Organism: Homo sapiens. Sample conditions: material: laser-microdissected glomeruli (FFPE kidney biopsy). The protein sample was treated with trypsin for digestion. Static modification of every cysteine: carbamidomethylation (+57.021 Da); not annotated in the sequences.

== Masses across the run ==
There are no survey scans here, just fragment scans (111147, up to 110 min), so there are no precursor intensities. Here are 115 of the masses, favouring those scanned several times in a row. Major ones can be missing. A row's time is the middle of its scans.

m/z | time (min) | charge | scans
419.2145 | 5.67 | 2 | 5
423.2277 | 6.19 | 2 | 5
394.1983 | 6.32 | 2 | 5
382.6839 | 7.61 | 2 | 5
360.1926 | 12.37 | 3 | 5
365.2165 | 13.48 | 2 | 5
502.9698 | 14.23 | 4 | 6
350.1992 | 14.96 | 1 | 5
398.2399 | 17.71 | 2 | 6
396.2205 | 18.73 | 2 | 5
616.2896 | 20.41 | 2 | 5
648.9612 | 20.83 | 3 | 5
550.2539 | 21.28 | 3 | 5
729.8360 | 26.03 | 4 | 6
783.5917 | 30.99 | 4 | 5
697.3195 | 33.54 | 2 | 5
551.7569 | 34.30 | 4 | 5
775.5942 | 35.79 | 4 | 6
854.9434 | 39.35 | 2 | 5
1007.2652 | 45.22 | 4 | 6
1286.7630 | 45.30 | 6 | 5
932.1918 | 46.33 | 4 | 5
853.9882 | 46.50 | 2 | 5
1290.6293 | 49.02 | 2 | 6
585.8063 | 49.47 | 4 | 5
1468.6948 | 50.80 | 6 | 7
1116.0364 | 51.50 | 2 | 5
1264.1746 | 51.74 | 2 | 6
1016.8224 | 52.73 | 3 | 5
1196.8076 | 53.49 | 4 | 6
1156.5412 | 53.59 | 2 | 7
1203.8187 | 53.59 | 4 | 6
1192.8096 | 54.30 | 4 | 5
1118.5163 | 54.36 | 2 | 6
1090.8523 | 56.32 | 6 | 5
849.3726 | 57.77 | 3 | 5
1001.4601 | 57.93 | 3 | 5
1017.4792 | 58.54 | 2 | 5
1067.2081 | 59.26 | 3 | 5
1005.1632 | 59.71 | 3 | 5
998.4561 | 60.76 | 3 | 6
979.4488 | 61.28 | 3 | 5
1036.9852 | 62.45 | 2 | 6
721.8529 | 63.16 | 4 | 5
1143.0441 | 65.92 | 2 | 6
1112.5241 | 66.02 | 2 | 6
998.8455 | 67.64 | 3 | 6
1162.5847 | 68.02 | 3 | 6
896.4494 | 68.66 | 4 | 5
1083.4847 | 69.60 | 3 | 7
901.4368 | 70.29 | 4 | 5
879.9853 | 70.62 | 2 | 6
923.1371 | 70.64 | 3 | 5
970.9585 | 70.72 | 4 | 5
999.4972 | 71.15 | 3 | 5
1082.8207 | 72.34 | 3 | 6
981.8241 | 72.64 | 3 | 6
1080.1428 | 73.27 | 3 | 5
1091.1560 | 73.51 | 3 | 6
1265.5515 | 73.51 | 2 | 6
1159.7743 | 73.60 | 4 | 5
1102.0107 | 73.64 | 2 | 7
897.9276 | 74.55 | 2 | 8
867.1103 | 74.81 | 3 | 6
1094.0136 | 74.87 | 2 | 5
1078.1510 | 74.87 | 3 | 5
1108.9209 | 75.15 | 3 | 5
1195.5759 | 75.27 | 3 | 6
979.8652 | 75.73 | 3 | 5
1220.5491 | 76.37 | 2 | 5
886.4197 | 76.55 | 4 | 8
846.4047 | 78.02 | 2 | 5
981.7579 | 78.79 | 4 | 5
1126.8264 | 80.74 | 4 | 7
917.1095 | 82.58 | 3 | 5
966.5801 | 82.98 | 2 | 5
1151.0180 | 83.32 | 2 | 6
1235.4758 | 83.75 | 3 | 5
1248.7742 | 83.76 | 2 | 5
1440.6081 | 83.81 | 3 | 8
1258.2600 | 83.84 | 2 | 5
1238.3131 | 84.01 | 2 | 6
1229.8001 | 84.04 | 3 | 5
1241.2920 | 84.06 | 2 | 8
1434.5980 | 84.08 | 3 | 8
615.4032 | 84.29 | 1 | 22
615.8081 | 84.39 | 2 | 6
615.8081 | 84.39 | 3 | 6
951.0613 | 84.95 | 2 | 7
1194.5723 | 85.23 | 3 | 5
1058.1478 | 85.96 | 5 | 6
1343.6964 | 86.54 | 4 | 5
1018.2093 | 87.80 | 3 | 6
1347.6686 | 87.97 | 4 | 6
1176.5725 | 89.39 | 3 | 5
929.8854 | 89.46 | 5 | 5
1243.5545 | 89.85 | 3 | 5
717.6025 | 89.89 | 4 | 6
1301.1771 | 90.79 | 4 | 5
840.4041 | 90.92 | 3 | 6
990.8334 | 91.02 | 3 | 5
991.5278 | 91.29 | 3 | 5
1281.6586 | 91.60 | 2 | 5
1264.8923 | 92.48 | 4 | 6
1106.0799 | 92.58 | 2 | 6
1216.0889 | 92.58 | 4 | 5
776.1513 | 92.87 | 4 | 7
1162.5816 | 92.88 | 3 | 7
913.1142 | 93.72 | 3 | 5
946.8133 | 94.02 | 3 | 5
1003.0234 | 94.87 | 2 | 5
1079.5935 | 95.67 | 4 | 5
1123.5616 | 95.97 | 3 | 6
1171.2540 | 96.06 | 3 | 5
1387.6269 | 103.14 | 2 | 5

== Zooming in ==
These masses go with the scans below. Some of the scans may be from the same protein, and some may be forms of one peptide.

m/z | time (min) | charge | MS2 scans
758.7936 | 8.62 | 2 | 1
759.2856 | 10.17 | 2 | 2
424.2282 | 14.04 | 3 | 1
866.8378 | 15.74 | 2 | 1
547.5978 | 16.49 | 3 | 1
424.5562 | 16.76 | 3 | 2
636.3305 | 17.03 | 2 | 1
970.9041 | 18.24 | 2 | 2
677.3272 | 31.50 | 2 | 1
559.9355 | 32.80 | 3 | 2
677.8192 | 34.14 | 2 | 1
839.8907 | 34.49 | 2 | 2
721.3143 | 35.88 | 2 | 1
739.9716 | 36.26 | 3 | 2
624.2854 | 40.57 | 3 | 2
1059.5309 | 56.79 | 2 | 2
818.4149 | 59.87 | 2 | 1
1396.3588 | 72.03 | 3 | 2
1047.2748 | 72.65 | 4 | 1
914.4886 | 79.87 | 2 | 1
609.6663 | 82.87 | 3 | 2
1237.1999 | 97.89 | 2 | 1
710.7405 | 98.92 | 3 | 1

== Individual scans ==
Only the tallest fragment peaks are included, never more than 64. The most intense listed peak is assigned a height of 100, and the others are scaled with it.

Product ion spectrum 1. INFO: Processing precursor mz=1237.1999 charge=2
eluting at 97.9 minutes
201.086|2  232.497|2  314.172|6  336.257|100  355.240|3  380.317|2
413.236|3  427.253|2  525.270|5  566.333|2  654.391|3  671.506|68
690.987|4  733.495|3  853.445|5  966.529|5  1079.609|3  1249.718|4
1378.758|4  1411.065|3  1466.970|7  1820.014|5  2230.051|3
Peak labels: 525.270 (y4), 853.445 (y7), 966.529 (y8), 1079.609 (y9), 1249.718 (y11), 1378.758 (y12), 1820.014 (y16), 201.086 (b2), 314.172 (b3), 427.253 (b4), 654.391 (b6)
Proposed sequence: AELLQVLQSLEAVLIQTVYNTK (prob. 0.90)

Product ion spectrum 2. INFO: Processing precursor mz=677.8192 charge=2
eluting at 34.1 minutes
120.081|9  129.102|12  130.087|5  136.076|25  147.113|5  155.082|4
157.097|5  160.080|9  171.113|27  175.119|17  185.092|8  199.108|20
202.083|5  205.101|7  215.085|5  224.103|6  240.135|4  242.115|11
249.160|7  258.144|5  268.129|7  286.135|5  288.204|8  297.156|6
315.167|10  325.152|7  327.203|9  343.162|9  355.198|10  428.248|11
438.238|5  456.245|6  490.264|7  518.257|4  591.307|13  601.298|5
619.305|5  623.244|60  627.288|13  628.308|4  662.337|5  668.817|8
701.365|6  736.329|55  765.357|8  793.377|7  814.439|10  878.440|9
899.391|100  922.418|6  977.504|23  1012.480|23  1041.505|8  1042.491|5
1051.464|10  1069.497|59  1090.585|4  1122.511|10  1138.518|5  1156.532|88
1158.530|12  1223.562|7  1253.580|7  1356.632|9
Peak labels: no ion series assigned
Proposed sequence: unidentified

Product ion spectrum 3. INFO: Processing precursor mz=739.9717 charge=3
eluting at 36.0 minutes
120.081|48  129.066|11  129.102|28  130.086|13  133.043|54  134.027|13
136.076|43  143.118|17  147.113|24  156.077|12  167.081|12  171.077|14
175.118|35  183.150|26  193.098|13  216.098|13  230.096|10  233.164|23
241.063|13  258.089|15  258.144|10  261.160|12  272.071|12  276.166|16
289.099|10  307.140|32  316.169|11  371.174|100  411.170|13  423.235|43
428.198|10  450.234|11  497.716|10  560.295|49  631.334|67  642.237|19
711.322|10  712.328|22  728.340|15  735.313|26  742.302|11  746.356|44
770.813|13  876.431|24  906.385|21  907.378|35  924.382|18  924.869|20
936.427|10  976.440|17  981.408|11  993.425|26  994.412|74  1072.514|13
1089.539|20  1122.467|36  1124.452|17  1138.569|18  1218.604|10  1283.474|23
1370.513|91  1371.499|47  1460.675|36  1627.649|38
Peak labels: no ion series assigned
Proposed sequence: none found

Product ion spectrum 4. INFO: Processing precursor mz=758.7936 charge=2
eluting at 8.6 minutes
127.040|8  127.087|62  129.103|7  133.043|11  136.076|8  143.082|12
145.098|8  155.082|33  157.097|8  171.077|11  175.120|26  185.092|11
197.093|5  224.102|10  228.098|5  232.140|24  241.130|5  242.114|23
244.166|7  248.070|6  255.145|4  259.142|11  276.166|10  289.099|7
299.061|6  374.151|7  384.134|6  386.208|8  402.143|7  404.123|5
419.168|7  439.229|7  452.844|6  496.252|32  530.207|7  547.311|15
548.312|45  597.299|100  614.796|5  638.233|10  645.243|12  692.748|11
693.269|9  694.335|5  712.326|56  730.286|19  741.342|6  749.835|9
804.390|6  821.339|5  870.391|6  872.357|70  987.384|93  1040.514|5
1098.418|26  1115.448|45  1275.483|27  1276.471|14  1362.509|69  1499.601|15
Peak labels: 175.120 (y1), 276.166 (y2), 439.229 (y3), 496.252 (y4), 597.299 (y5), 712.326 (y6), 872.357 (y7), 987.384 (y8), 1115.448 (y9), 1275.483 (y10), 638.233 (y10^2), 1362.509 (y11), 730.286 (y12^2), 155.082 (b2), 242.114 (b3), 402.143 (b4), 530.207 (b5), 259.142 (y2-NH3), 1098.418 (y9-NH3), 224.102 (b3-H2O), 384.134 (b4-H2O), 127.087 (a2), 374.151 (a4), 157.097 (internal PS-CO), 185.092 (internal PS), 248.070 (internal SC), 289.099 (internal CQ), 404.123 (internal CQD), 133.043 (imm(C(cam))), 136.076 (imm(Y))
Proposed sequence: GPSCQDCDTGYTR (prob. 0.99)

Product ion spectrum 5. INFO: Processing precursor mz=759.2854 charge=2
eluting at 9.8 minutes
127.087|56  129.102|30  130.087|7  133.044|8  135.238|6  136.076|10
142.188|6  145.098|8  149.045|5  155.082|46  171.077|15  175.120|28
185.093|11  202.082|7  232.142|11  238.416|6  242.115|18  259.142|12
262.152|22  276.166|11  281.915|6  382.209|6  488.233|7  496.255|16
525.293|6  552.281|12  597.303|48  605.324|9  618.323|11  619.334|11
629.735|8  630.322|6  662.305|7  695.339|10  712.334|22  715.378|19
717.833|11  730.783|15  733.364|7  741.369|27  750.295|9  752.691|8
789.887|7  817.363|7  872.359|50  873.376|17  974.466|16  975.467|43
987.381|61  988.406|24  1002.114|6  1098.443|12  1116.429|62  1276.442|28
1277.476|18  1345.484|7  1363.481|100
Relative to scan 4, this peptide measures about 0.98 Da heavier. Recurring here: scan 4's b3, y1, y2, y4, y5, y6, y7 and y8. Moved by the same mass, divided by the ion's charge: scan 4's y9 to 1116.429, y10 to 1276.442, y11 to 1363.481, y12^2 to 730.783.
Peak labels: 175.120 (y1), 276.166 (y2), 496.255 (y4), 597.303 (y5), 712.334 (y6), 872.359 (y7), 987.381 (y8), 1116.429 (y9), 1276.442 (y10), 1363.481 (y11), 730.783 (y12^2), 155.082 (b2), 242.115 (b3), 259.142 (y2-NH3), 629.735 (y10-H2O^2), 1345.484 (y11-H2O), 127.087 (a2), 185.093 (internal PS), 133.044 (imm(C(cam))), 136.076 (imm(Y))
Proposed sequence: GPSCQ(deam)DCDTGYTR (prob. 0.99)

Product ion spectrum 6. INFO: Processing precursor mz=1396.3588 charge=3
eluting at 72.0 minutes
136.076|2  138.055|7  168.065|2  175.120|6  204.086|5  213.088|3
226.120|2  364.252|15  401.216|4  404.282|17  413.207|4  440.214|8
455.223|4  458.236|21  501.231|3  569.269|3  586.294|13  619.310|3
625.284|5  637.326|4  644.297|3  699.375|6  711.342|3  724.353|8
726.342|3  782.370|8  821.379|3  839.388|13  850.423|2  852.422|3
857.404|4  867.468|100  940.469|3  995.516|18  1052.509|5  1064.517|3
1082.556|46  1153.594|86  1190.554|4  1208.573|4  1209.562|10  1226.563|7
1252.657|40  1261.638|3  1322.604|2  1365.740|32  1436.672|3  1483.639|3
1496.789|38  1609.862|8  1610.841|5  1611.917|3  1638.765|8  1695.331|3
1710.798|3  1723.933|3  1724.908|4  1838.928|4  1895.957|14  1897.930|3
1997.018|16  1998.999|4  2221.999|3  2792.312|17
Peak labels: 175.120 (y1), 401.216 (y3), 458.236 (y4), 586.294 (y5), 699.375 (y6), 867.468 (y8), 995.516 (y9), 1082.556 (y10), 1153.594 (y11), 1252.657 (y12), 1365.740 (y13), 1496.789 (y14), 1609.862 (y15), 1724.908 (y16), 1838.928 (y17), 1895.957 (y18), 1997.018 (y19), 857.404 (b8), 1226.563 (b12), 1638.765 (b16), 569.269 (y5-NH3), 711.342 (b6-H2O), 782.370 (b7-H2O), 839.388 (b8-H2O), 1064.517 (b10-H2O), 1208.573 (b12-H2O), 1209.562 (b12-NH3), 213.088 (internal DP), 226.120 (internal PQ), 440.214 (internal PDVQ), 625.284 (internal PLSDPD), 136.076 (imm(Y))
Proposed sequence: YTLSYTAGPQGSPLSDPDVQITGNN(deam)IMLVASQPALQGPER (prob. 0.65) or YTLSYTAGPQGSPLSDPDVQITGN(deam)NIMLVASQPALQGPER (prob. 0.30)
The fragments leave the site open.

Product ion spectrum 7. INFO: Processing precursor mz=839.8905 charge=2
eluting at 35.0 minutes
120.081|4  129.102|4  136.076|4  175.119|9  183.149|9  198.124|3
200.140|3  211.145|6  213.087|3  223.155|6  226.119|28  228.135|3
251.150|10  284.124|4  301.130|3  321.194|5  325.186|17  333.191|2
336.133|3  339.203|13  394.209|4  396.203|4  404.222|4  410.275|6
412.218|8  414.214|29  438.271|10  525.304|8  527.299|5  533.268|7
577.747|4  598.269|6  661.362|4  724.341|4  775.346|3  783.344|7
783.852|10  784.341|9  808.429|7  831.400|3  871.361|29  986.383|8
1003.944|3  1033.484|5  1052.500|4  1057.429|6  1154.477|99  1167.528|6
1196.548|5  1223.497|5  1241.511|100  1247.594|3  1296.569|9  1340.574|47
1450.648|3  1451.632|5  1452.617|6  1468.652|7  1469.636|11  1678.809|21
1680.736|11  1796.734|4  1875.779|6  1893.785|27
Peak labels: no ion series assigned
Proposed sequence: none found

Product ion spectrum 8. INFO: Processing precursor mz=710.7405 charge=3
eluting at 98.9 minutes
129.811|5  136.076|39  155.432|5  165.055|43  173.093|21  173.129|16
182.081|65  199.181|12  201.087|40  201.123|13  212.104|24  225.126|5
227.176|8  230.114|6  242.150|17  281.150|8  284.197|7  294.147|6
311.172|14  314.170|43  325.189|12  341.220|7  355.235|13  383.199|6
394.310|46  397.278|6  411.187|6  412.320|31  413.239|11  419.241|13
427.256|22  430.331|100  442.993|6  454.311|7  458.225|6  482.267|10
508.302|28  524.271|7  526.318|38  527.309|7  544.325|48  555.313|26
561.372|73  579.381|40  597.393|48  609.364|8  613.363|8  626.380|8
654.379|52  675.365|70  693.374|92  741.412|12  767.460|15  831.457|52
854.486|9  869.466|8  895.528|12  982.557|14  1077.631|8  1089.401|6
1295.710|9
Against scan 1, the neutral mass is about 343.19 Da lighter. Recurring here: that scan's b2, b3, b4 and b6. Shifted by that mass: that scan's y4 to 182.081 (y1 here).
Peak labels: 182.081 (y1), 281.150 (y2), 201.087 (b2), 314.170 (b3), 427.256 (b4), 555.313 (b5), 654.379 (b6), 767.460 (b7), 895.528 (b8), 982.557 (b9), 1295.710 (b12), 1077.631 (b10-H2O), 173.093 (a2), 284.197 (internal AVL), 341.220 (internal LQV), 355.235 (internal LLQ), 397.278 (internal AVLI), 413.239 (internal LEAV), 458.225 (internal QSLE), 136.076 (imm(Y))
Proposed sequence: AELLQVLQSLEAVLIQTVY (prob. 0.99)

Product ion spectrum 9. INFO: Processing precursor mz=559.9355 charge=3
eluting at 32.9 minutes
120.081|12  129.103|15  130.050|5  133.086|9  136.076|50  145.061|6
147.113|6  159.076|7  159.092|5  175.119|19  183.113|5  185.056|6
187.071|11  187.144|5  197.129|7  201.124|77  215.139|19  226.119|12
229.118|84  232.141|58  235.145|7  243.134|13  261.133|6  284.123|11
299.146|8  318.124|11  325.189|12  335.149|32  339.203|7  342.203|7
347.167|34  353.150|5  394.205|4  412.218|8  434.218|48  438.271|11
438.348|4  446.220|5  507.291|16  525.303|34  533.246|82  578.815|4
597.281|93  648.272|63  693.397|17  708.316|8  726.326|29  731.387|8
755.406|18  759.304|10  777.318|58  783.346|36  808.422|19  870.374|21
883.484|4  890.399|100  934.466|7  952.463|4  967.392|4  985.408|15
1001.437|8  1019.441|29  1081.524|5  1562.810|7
Peak labels: 175.119 (y1), 335.149 (y2), 434.218 (y3), 597.281 (y4), 299.146 (y4^2), 726.326 (y5), 783.346 (y6), 870.374 (y7), 985.408 (y8), 339.203 (b3), 438.271 (b4), 525.303 (b5), 693.397 (b7), 808.422 (b8), 1081.524 (b11), 318.124 (y2-NH3), 708.316 (y5-H2O), 967.392 (y8-H2O), 507.291 (b5-H2O), 934.466 (b10-H2O), 284.123 (internal PAD), 325.189 (internal PQV), 412.218 (internal PQVS), 136.076 (imm(Y))
Proposed sequence: LPQVSPADSGEYVCR (prob. 0.99)

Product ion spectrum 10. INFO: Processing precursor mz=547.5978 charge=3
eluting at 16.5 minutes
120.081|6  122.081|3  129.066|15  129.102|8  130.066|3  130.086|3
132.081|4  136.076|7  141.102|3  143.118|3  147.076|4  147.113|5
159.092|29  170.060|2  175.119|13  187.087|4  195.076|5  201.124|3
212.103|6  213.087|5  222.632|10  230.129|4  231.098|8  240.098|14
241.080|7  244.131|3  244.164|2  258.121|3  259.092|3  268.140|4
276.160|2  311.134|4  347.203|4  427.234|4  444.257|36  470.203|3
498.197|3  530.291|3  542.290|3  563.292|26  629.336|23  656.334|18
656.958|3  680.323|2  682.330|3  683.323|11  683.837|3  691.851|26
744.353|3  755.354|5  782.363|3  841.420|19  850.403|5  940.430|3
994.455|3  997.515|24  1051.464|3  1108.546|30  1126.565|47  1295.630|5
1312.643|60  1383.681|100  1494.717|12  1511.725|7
Peak labels: 175.119 (y1), 347.203 (y3), 444.257 (y4), 222.632 (y4^2), 629.336 (y6), 744.353 (y7), 841.420 (y8), 997.515 (y9), 563.292 (y10^2), 656.334 (y11^2), 691.851 (y12^2), 1511.725 (y13), 259.092 (b2), 683.323 (b12^2), 427.234 (y4-NH3), 1108.546 (y10-NH3), 1494.717 (y13-NH3), 241.080 (b2-H2O), 498.197 (b4-H2O), 782.363 (b6-H2O), 1051.464 (b9-H2O), 231.098 (a2), 213.087 (internal PD), 159.092 (imm(W))
Proposed sequence: EQ(deam)AWQRPDGQPATR (prob. 0.98)

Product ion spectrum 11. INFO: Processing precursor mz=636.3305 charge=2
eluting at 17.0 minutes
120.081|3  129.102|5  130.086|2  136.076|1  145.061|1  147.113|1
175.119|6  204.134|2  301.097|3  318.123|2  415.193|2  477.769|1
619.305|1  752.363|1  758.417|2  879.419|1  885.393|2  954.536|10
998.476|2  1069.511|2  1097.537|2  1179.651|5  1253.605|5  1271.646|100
Peak labels: 175.119 (y1), 758.417 (y6), 954.536 (y8), 477.769 (y8^2), 318.123 (b2), 885.393 (b7), 998.476 (b8), 1097.537 (b9), 301.097 (b2-NH3), 1271.646 (parent)
Proposed sequence: CR(cit)PVNQEIVR (prob. 0.90)

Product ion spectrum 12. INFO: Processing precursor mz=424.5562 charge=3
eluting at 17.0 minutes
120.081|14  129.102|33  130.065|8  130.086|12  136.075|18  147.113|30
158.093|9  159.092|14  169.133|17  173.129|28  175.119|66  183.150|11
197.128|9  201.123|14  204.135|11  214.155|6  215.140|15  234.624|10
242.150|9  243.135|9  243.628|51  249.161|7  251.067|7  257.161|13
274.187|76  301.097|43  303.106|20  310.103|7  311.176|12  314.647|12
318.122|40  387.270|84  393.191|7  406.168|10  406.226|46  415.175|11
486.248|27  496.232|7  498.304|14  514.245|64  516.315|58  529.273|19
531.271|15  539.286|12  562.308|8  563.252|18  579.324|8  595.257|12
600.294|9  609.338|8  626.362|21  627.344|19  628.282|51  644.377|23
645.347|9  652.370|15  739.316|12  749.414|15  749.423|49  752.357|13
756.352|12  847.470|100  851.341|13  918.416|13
Peak labels: 175.119 (y1), 274.187 (y2), 387.270 (y3), 516.315 (y4), 644.377 (y5), 318.122 (b2), 415.175 (b3), 514.245 (b4), 628.282 (b5), 314.647 (b5^2), 756.352 (b6), 158.093 (y1-NH3), 257.161 (y2-NH3), 498.304 (y4-H2O), 626.362 (y5-H2O), 627.344 (y5-NH3), 301.097 (b2-NH3), 496.232 (b4-H2O), 739.316 (b6-NH3), 486.248 (a4), 600.294 (a5), 169.133 (internal PV-CO), 197.128 (internal PV), 215.140 (internal EI-CO), 243.135 (internal EI)
Proposed sequence: CR(cit)PVNQEIVR (prob. 0.90)

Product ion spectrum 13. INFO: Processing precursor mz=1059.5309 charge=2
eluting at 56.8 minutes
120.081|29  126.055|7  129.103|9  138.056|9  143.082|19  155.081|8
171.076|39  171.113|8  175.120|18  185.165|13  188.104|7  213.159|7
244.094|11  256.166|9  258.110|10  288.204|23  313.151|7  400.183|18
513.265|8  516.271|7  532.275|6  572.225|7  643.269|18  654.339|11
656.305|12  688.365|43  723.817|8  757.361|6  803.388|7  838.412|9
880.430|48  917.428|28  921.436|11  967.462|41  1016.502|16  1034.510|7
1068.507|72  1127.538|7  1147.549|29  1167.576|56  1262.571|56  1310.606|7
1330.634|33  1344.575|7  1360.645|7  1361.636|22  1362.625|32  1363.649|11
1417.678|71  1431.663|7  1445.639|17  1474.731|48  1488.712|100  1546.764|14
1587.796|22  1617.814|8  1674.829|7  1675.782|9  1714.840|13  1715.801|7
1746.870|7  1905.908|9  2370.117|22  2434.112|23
Peak labels: 175.120 (y1), 654.339 (y5), 880.430 (y7), 967.462 (y8), 1068.507 (y9), 1167.576 (y10), 1330.634 (y11), 1417.678 (y12), 1488.712 (y13), 1587.796 (y14), 1674.829 (y15), 1905.908 (y18), 213.159 (b2), 1714.840 (y16-NH3), 513.265 (b6-H2O), 185.165 (a2), 171.113 (internal VA), 120.081 (imm(F))
Proposed sequence: VISSGSVASYVTSPQ(deam)GFQFR (prob. 0.90) or VISSGSVASYVTSPQGFQ(deam)FR (prob. 0.05)
The fragments leave the site open.

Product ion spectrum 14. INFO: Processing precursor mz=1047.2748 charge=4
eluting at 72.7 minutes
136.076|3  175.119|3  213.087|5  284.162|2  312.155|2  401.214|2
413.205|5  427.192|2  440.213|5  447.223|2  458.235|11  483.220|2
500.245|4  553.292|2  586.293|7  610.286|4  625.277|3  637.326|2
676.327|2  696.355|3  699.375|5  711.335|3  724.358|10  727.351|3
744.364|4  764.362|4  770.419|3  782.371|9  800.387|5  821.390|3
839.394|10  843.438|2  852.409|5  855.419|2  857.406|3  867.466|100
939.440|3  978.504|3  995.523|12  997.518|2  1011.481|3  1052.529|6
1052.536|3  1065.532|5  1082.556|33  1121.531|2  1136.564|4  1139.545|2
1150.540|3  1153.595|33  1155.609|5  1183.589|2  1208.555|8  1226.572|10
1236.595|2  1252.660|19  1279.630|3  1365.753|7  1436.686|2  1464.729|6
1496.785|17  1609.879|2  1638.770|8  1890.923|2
Peak labels: 175.119 (y1), 401.214 (y3), 458.235 (y4), 586.293 (y5), 699.375 (y6), 770.419 (y7), 867.466 (y8), 995.523 (y9), 1082.556 (y10), 1153.595 (y11), 1252.660 (y12), 1365.753 (y13), 1496.785 (y14), 1609.879 (y15), 800.387 (b7), 857.406 (b8), 1139.545 (b11), 1226.572 (b12), 1436.686 (b14), 1638.770 (b16), 978.504 (y9-NH3), 1065.532 (y10-NH3), 1136.564 (y11-NH3), 447.223 (b4-H2O), 610.286 (b5-H2O), 711.335 (b6-H2O), 782.371 (b7-H2O), 839.394 (b8-H2O), 1121.531 (b11-H2O), 1208.555 (b12-H2O), 213.087 (internal DP), 312.155 (internal PDV), 413.205 (internal PLSD), 440.213 (internal PDVQ), 136.076 (imm(Y))
Proposed sequence: YTLSYTAGPQGSPLSDPDVQITGNNIMLVASQPALQGPER (prob. 0.99)

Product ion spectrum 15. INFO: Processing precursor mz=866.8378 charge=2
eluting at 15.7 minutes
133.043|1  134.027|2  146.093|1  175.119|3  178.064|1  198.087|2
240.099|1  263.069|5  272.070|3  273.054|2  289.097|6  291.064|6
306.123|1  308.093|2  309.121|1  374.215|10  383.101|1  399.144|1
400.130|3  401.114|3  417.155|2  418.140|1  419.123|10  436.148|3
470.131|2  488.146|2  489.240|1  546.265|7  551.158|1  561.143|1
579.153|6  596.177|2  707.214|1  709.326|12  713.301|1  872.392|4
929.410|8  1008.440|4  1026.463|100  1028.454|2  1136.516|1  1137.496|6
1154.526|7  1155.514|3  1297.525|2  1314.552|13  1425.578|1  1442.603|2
Peak labels: 175.119 (y1), 374.215 (y3), 489.240 (y4), 546.265 (y5), 709.326 (y6), 872.392 (y7), 929.410 (y8), 1026.463 (y9), 1154.526 (y10), 1314.552 (y11), 419.123 (b3), 579.153 (b4), 707.214 (b5), 1136.516 (y10-H2O), 1137.496 (y10-NH3), 1297.525 (y11-NH3), 1425.578 (y12-H2O), 713.301 (y12-H2O^2), 272.070 (b2-H2O), 401.114 (b3-H2O), 561.143 (b4-H2O), 133.043 (a1), 551.158 (a4), 289.097 (internal CQ), 418.140 (internal Q(deam)CQ)
Proposed sequence: CEQ(deam)CQPGYYGDAQR (prob. 0.40)

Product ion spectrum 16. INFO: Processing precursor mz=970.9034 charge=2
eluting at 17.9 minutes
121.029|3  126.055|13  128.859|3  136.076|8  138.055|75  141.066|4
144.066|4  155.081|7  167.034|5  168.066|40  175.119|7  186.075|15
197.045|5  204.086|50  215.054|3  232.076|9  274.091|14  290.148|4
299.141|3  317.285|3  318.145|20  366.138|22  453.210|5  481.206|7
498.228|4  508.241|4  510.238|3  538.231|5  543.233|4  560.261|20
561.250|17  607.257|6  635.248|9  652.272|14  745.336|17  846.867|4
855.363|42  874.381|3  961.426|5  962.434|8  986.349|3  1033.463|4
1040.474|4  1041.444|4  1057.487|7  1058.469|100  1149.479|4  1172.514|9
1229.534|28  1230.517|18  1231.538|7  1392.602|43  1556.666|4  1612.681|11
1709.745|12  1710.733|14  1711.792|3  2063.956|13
Peak labels: 175.119 (y1), 560.261 (y4), 745.336 (y6), 874.381 (y7), 961.426 (y8), 481.206 (y8^2), 1058.469 (y9), 1172.514 (y10), 1229.534 (y11), 1392.602 (y12), 1612.681 (y14), 1709.745 (y15), 855.363 (y15^2), 232.076 (b2), 543.233 (y4-NH3), 1040.474 (y9-H2O), 1041.444 (y9-NH3), 846.867 (y15-NH3^2), 155.081 (internal PG), 318.145 (internal PGY), 538.231 (internal PGYYG), 652.272 (internal PGYYGN), 136.076 (imm(Y))
Proposed sequence: CAPGYYGNPSQ(deam)GQPCQR (prob. 0.98)

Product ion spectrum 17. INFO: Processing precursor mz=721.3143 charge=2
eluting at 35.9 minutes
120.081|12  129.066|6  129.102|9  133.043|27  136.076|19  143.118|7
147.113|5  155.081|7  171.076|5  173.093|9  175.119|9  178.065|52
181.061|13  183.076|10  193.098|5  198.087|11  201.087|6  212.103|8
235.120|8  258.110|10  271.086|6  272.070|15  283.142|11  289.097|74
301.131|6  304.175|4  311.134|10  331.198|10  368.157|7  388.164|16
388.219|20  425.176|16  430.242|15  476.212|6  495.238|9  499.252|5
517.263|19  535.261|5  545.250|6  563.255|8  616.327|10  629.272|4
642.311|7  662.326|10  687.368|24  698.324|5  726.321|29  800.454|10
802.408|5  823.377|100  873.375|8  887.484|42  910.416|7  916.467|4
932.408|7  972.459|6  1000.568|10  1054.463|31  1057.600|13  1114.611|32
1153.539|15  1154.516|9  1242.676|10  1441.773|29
Peak labels: 629.272 (y4), 726.321 (y5), 823.377 (y6), 910.416 (y7), 1054.463 (y9), 1153.539 (y10), 289.097 (b2), 388.164 (b3), 271.086 (b2-H2O), 272.070 (b2-NH3), 932.408 (b9-H2O), 133.043 (a1), 495.238 (internal PPHY), 545.250 (internal PHYF), 120.081 (imm(F)), 136.076 (imm(Y))
Proposed sequence: CQVSGSPPHYFY (prob. 0.99)

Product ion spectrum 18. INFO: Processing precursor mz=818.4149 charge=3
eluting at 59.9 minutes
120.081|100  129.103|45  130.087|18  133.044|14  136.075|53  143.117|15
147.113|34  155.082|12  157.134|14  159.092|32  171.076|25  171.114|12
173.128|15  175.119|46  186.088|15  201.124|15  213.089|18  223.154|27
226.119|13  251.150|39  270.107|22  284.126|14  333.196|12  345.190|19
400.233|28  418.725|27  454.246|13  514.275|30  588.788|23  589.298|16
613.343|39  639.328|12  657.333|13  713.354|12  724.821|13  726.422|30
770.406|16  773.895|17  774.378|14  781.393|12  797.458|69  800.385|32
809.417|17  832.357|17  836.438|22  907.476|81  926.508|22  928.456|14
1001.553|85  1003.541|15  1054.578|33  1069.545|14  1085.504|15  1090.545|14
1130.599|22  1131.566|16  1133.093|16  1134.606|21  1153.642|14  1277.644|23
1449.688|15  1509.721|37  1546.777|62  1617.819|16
Peak labels: 175.119 (y1), 400.233 (y3), 514.275 (y4), 613.343 (y5), 726.422 (y6), 797.458 (y7), 1001.553 (y9), 1130.599 (y10), 1277.644 (y11), 639.328 (y11^2), 1449.688 (y13), 1546.777 (y14), 773.895 (y14^2), 1617.819 (y15), 809.417 (y15^2), 251.150 (b2), 345.190 (b6^2), 836.438 (b7), 418.725 (b7^2), 907.476 (b8), 454.246 (b8^2), 588.788 (b11^2), 1509.721 (b14), 800.385 (y15-H2O^2), 1131.566 (b21-NH3^2), 223.154 (a2), 155.082 (internal PG), 173.128 (internal IS-CO), 201.124 (internal IS), 226.119 (internal PQ), 270.107 (internal PGD), 120.081 (imm(F))
Proposed sequence: HLISTHFAPGDFQ(deam)GFALVNPQR (prob. 0.99)

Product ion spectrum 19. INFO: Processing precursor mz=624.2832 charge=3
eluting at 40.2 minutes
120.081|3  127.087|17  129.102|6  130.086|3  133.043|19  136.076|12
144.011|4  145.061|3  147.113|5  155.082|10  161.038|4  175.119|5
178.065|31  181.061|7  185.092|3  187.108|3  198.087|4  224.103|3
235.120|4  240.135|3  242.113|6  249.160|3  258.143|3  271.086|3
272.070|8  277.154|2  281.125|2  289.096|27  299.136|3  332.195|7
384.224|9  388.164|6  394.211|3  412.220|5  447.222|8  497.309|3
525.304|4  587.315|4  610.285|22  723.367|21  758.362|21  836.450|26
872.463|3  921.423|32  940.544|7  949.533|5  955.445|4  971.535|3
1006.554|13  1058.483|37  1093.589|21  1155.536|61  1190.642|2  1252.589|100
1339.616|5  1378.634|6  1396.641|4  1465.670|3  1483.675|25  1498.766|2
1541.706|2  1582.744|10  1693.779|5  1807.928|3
Relative to scan 17, the neutral mass is about 429.21 Da heavier. Recurring here: scan 17's b2 and b3. Moved by the same mass: scan 17's y4 to 1058.483 (y7 here), y5 to 1155.536 (y8 here), y6 to 1252.589 (y9 here), y7 to 1339.616 (y10 here), y9 to 1483.675 (y12 here).
Peak labels: 175.119 (y1), 758.362 (y5), 921.423 (y6), 1058.483 (y7), 1155.536 (y8), 1252.589 (y9), 1339.616 (y10), 1396.641 (y11), 1483.675 (y12), 1582.744 (y13), 289.096 (b2), 388.164 (b3), 1378.634 (y11-H2O), 1465.670 (y12-H2O), 1693.779 (y14-NH3), 271.086 (b2-H2O), 272.070 (b2-NH3), 133.043 (a1), 145.061 (internal SG), 185.092 (internal SP), 187.108 (internal VS), 224.103 (internal GSP-H2O), 235.120 (internal PH), 242.113 (internal GSP), 120.081 (imm(F)), 136.076 (imm(Y))
Proposed sequence: CQVSGSPPHYFYWSR (prob. 0.99)

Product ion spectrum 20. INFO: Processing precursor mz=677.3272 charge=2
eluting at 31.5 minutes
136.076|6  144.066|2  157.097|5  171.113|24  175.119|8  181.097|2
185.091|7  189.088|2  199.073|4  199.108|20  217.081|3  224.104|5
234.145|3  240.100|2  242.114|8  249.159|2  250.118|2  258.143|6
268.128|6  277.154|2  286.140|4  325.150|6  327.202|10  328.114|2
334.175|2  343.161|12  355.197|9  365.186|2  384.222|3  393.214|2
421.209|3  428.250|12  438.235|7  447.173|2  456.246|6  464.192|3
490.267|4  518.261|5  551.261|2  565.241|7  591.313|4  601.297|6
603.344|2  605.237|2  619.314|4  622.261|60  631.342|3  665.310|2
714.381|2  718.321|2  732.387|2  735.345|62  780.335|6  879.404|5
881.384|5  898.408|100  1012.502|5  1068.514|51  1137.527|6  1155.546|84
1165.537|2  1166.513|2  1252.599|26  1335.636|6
Peak labels: 175.119 (y1), 464.192 (y3), 565.241 (y4), 622.261 (y5), 735.345 (y6), 898.408 (y7), 1068.514 (y9), 1155.546 (y10), 1252.599 (y11), 199.108 (b2), 286.140 (b3), 343.161 (b4), 456.246 (b5), 619.314 (b6), 732.387 (b7), 605.237 (y5-NH3), 718.321 (y6-NH3), 881.384 (y7-NH3), 1137.527 (y10-H2O), 181.097 (b2-H2O), 268.128 (b3-H2O), 325.150 (b4-H2O), 438.235 (b5-H2O), 601.297 (b6-H2O), 714.381 (b7-H2O), 171.113 (a2), 258.143 (a3), 428.250 (a5), 591.313 (a6), 157.097 (internal PS-CO), 185.091 (internal PS), 224.104 (internal PSG-H2O), 242.114 (internal PSG), 249.159 (internal LY-CO), 277.154 (internal LY), 334.175 (internal GLY), 355.197 (internal PSGL), 421.209 (internal SGLY), 518.261 (internal PSGLY), 631.342 (internal PSGLYL), 136.076 (imm(Y))
Proposed sequence: TPSGLYLGTCER (prob. 0.99)
Likely co-fragmented peptide: DTEQVDNWMSK, 2+, precursor 676.79. Ions: 217.081 (b2), 234.145 (y2), 365.186 (y3), 551.261 (y4), 665.310 (y5), 780.335 (y6), 879.404 (y7)

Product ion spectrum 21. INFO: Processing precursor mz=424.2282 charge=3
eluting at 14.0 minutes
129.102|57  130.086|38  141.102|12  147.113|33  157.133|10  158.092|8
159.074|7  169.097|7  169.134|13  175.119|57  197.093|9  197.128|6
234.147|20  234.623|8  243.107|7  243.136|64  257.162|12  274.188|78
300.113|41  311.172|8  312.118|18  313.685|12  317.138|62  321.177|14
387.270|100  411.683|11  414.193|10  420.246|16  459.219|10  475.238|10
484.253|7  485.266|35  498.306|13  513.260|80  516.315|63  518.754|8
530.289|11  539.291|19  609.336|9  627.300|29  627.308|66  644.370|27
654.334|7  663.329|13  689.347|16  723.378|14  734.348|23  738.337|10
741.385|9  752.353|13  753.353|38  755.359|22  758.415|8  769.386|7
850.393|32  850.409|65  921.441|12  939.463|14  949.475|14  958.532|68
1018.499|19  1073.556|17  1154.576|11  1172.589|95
Compared with scan 11, the neutral mass is about 0.98 Da lighter. Recurring here: that scan's y1 and y6. Moved by the same mass: scan 11's b2 to 317.138.
Peak labels: 175.119 (y1), 274.188 (y2), 387.270 (y3), 516.315 (y4), 644.370 (y5), 758.415 (y6), 317.138 (b2), 159.074 (b2^2), 414.193 (b3), 513.260 (b4), 627.300 (b5), 755.359 (b6), 158.092 (y1-NH3), 257.162 (y2-NH3), 498.306 (y4-H2O), 313.685 (y5-H2O^2), 741.385 (y6-NH3), 420.246 (y7-H2O^2), 300.113 (b2-NH3), 738.337 (b6-NH3), 485.266 (a4), 169.134 (internal PV-CO), 197.128 (internal PV), 243.107 (internal NQ), 311.172 (internal PVN)
Proposed sequence: CRPVNQEIVR (prob. 0.99)

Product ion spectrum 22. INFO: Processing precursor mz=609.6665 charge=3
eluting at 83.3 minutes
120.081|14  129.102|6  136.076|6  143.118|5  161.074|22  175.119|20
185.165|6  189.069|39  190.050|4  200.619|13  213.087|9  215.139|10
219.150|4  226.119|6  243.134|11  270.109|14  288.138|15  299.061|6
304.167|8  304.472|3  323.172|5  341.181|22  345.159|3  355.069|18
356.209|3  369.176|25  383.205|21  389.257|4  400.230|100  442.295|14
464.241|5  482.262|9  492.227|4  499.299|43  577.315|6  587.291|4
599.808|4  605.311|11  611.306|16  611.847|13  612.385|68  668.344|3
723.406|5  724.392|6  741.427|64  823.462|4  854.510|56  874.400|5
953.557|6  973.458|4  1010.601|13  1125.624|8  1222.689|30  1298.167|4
Peak labels: 175.119 (y1), 400.230 (y3), 200.619 (y3^2), 499.299 (y4), 612.385 (y5), 741.427 (y6), 854.510 (y7), 1010.601 (y9), 1125.624 (y10), 1222.689 (y11), 611.847 (y11^2), 189.069 (b2), 288.138 (b3), 492.227 (b5), 605.311 (b6), 383.205 (y3-NH3), 724.392 (y6-NH3), 161.074 (a2), 577.315 (a6), 213.087 (internal PD), 215.139 (internal LE-CO), 226.119 (internal PQ), 243.134 (internal LE), 270.109 (internal PDG), 304.167 (internal VFG), 369.176 (internal PDGV), 482.262 (internal PDGVL), 611.306 (internal PDGVLE), 120.081 (imm(F))
Proposed sequence: GMVFGIPDGVLELVPQR (prob. 0.99)

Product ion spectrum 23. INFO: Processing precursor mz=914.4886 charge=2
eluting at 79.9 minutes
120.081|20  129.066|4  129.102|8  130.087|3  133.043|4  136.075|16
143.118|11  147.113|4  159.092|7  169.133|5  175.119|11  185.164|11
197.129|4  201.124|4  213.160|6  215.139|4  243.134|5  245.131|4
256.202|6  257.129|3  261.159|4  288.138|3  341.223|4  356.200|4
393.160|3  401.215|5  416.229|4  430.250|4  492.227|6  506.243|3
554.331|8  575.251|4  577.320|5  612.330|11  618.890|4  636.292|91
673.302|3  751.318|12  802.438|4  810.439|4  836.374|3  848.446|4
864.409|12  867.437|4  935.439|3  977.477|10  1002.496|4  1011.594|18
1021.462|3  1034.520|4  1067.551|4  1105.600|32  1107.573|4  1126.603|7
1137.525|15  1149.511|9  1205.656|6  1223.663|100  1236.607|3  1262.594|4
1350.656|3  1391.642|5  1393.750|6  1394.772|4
Against scan 22, the neutral mass is about 0.98 Da heavier. The peaks in common include scan 22's b3, b5 and y1. Moved by the same mass, divided by the ion's charge: scan 22's y3 to 401.215, y9 to 1011.594, y10 to 1126.603, y11 to 1223.663, y11^2 to 612.330.
Peak labels: 175.119 (y1), 401.215 (y3), 1011.594 (y9), 1126.603 (y10), 1223.663 (y11), 612.330 (y11^2), 288.138 (b3), 492.227 (b5), 1205.656 (y11-H2O), 120.081 (imm(F))
Proposed sequence: GMVFGIPDGVLELVPQ(deam)R (prob. 0.98)

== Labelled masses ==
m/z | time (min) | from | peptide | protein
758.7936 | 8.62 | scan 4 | GPSCQDCDTGYTR | HSPG2
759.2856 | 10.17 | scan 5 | GPSCQ(deam)DCDTGYTR | HSPG2
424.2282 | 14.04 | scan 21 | CRPVNQEIVR | HSPG2
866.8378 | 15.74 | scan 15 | CEQ(deam)CQPGYYGDAQR (only a guess) | HSPG2, if the peptide is right
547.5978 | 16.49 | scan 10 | EQ(deam)AWQRPDGQPATR | HSPG2
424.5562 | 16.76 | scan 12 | CR(cit)PVNQEIVR | HSPG2
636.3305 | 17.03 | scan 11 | CR(cit)PVNQEIVR | HSPG2
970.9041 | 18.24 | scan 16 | CAPGYYGNPSQ(deam)GQPCQR | HSPG2
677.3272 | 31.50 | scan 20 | TPSGLYLGTCER | HSPG2
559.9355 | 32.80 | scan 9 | LPQVSPADSGEYVCR | HSPG2
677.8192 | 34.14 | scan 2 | not assigned | -
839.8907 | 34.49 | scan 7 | not assigned | -
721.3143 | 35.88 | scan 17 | CQVSGSPPHYFY | HSPG2
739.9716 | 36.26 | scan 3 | not assigned | -
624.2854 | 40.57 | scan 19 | CQVSGSPPHYFYWSR | HSPG2
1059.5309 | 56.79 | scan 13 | VISSGSVASYVTSPQ(deam)GFQFR (site uncertain) | HSPG2
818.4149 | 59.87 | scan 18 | HLISTHFAPGDFQ(deam)GFALVNPQR | HSPG2
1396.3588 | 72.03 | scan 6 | YTLSYTAGPQGSPLSDPDVQITGNN(deam)IMLVASQPALQGPER (site uncertain) | HSPG2
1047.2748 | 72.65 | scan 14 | YTLSYTAGPQGSPLSDPDVQITGNNIMLVASQPALQGPER | HSPG2
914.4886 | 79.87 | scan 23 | GMVFGIPDGVLELVPQ(deam)R | HSPG2
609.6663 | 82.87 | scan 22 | GMVFGIPDGVLELVPQR | HSPG2
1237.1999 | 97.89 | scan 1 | AELLQVLQSLEAVLIQTVYNTK | HSPG2
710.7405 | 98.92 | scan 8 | AELLQVLQSLEAVLIQTVY | HSPG2

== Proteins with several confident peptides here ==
- Scans 1, 4, 5, 6, 8, 9, 10, 11, 12, 13, 14, 16, 17, 18, 19, 20, 21, 22 and 23: 14 peptides of Basement membrane-specific heparan sulfate proteoglycan core protein (HSPG2, P98160). These scans cover residues 168-187, 486-502, 680-701, 869-878, 1061-1074, 1134-1158, 1249-1265, 1342-1363, 1417-1456, 1698-1712 and 2104-2118 of its 4391 residues. Scan 15 may belong here too.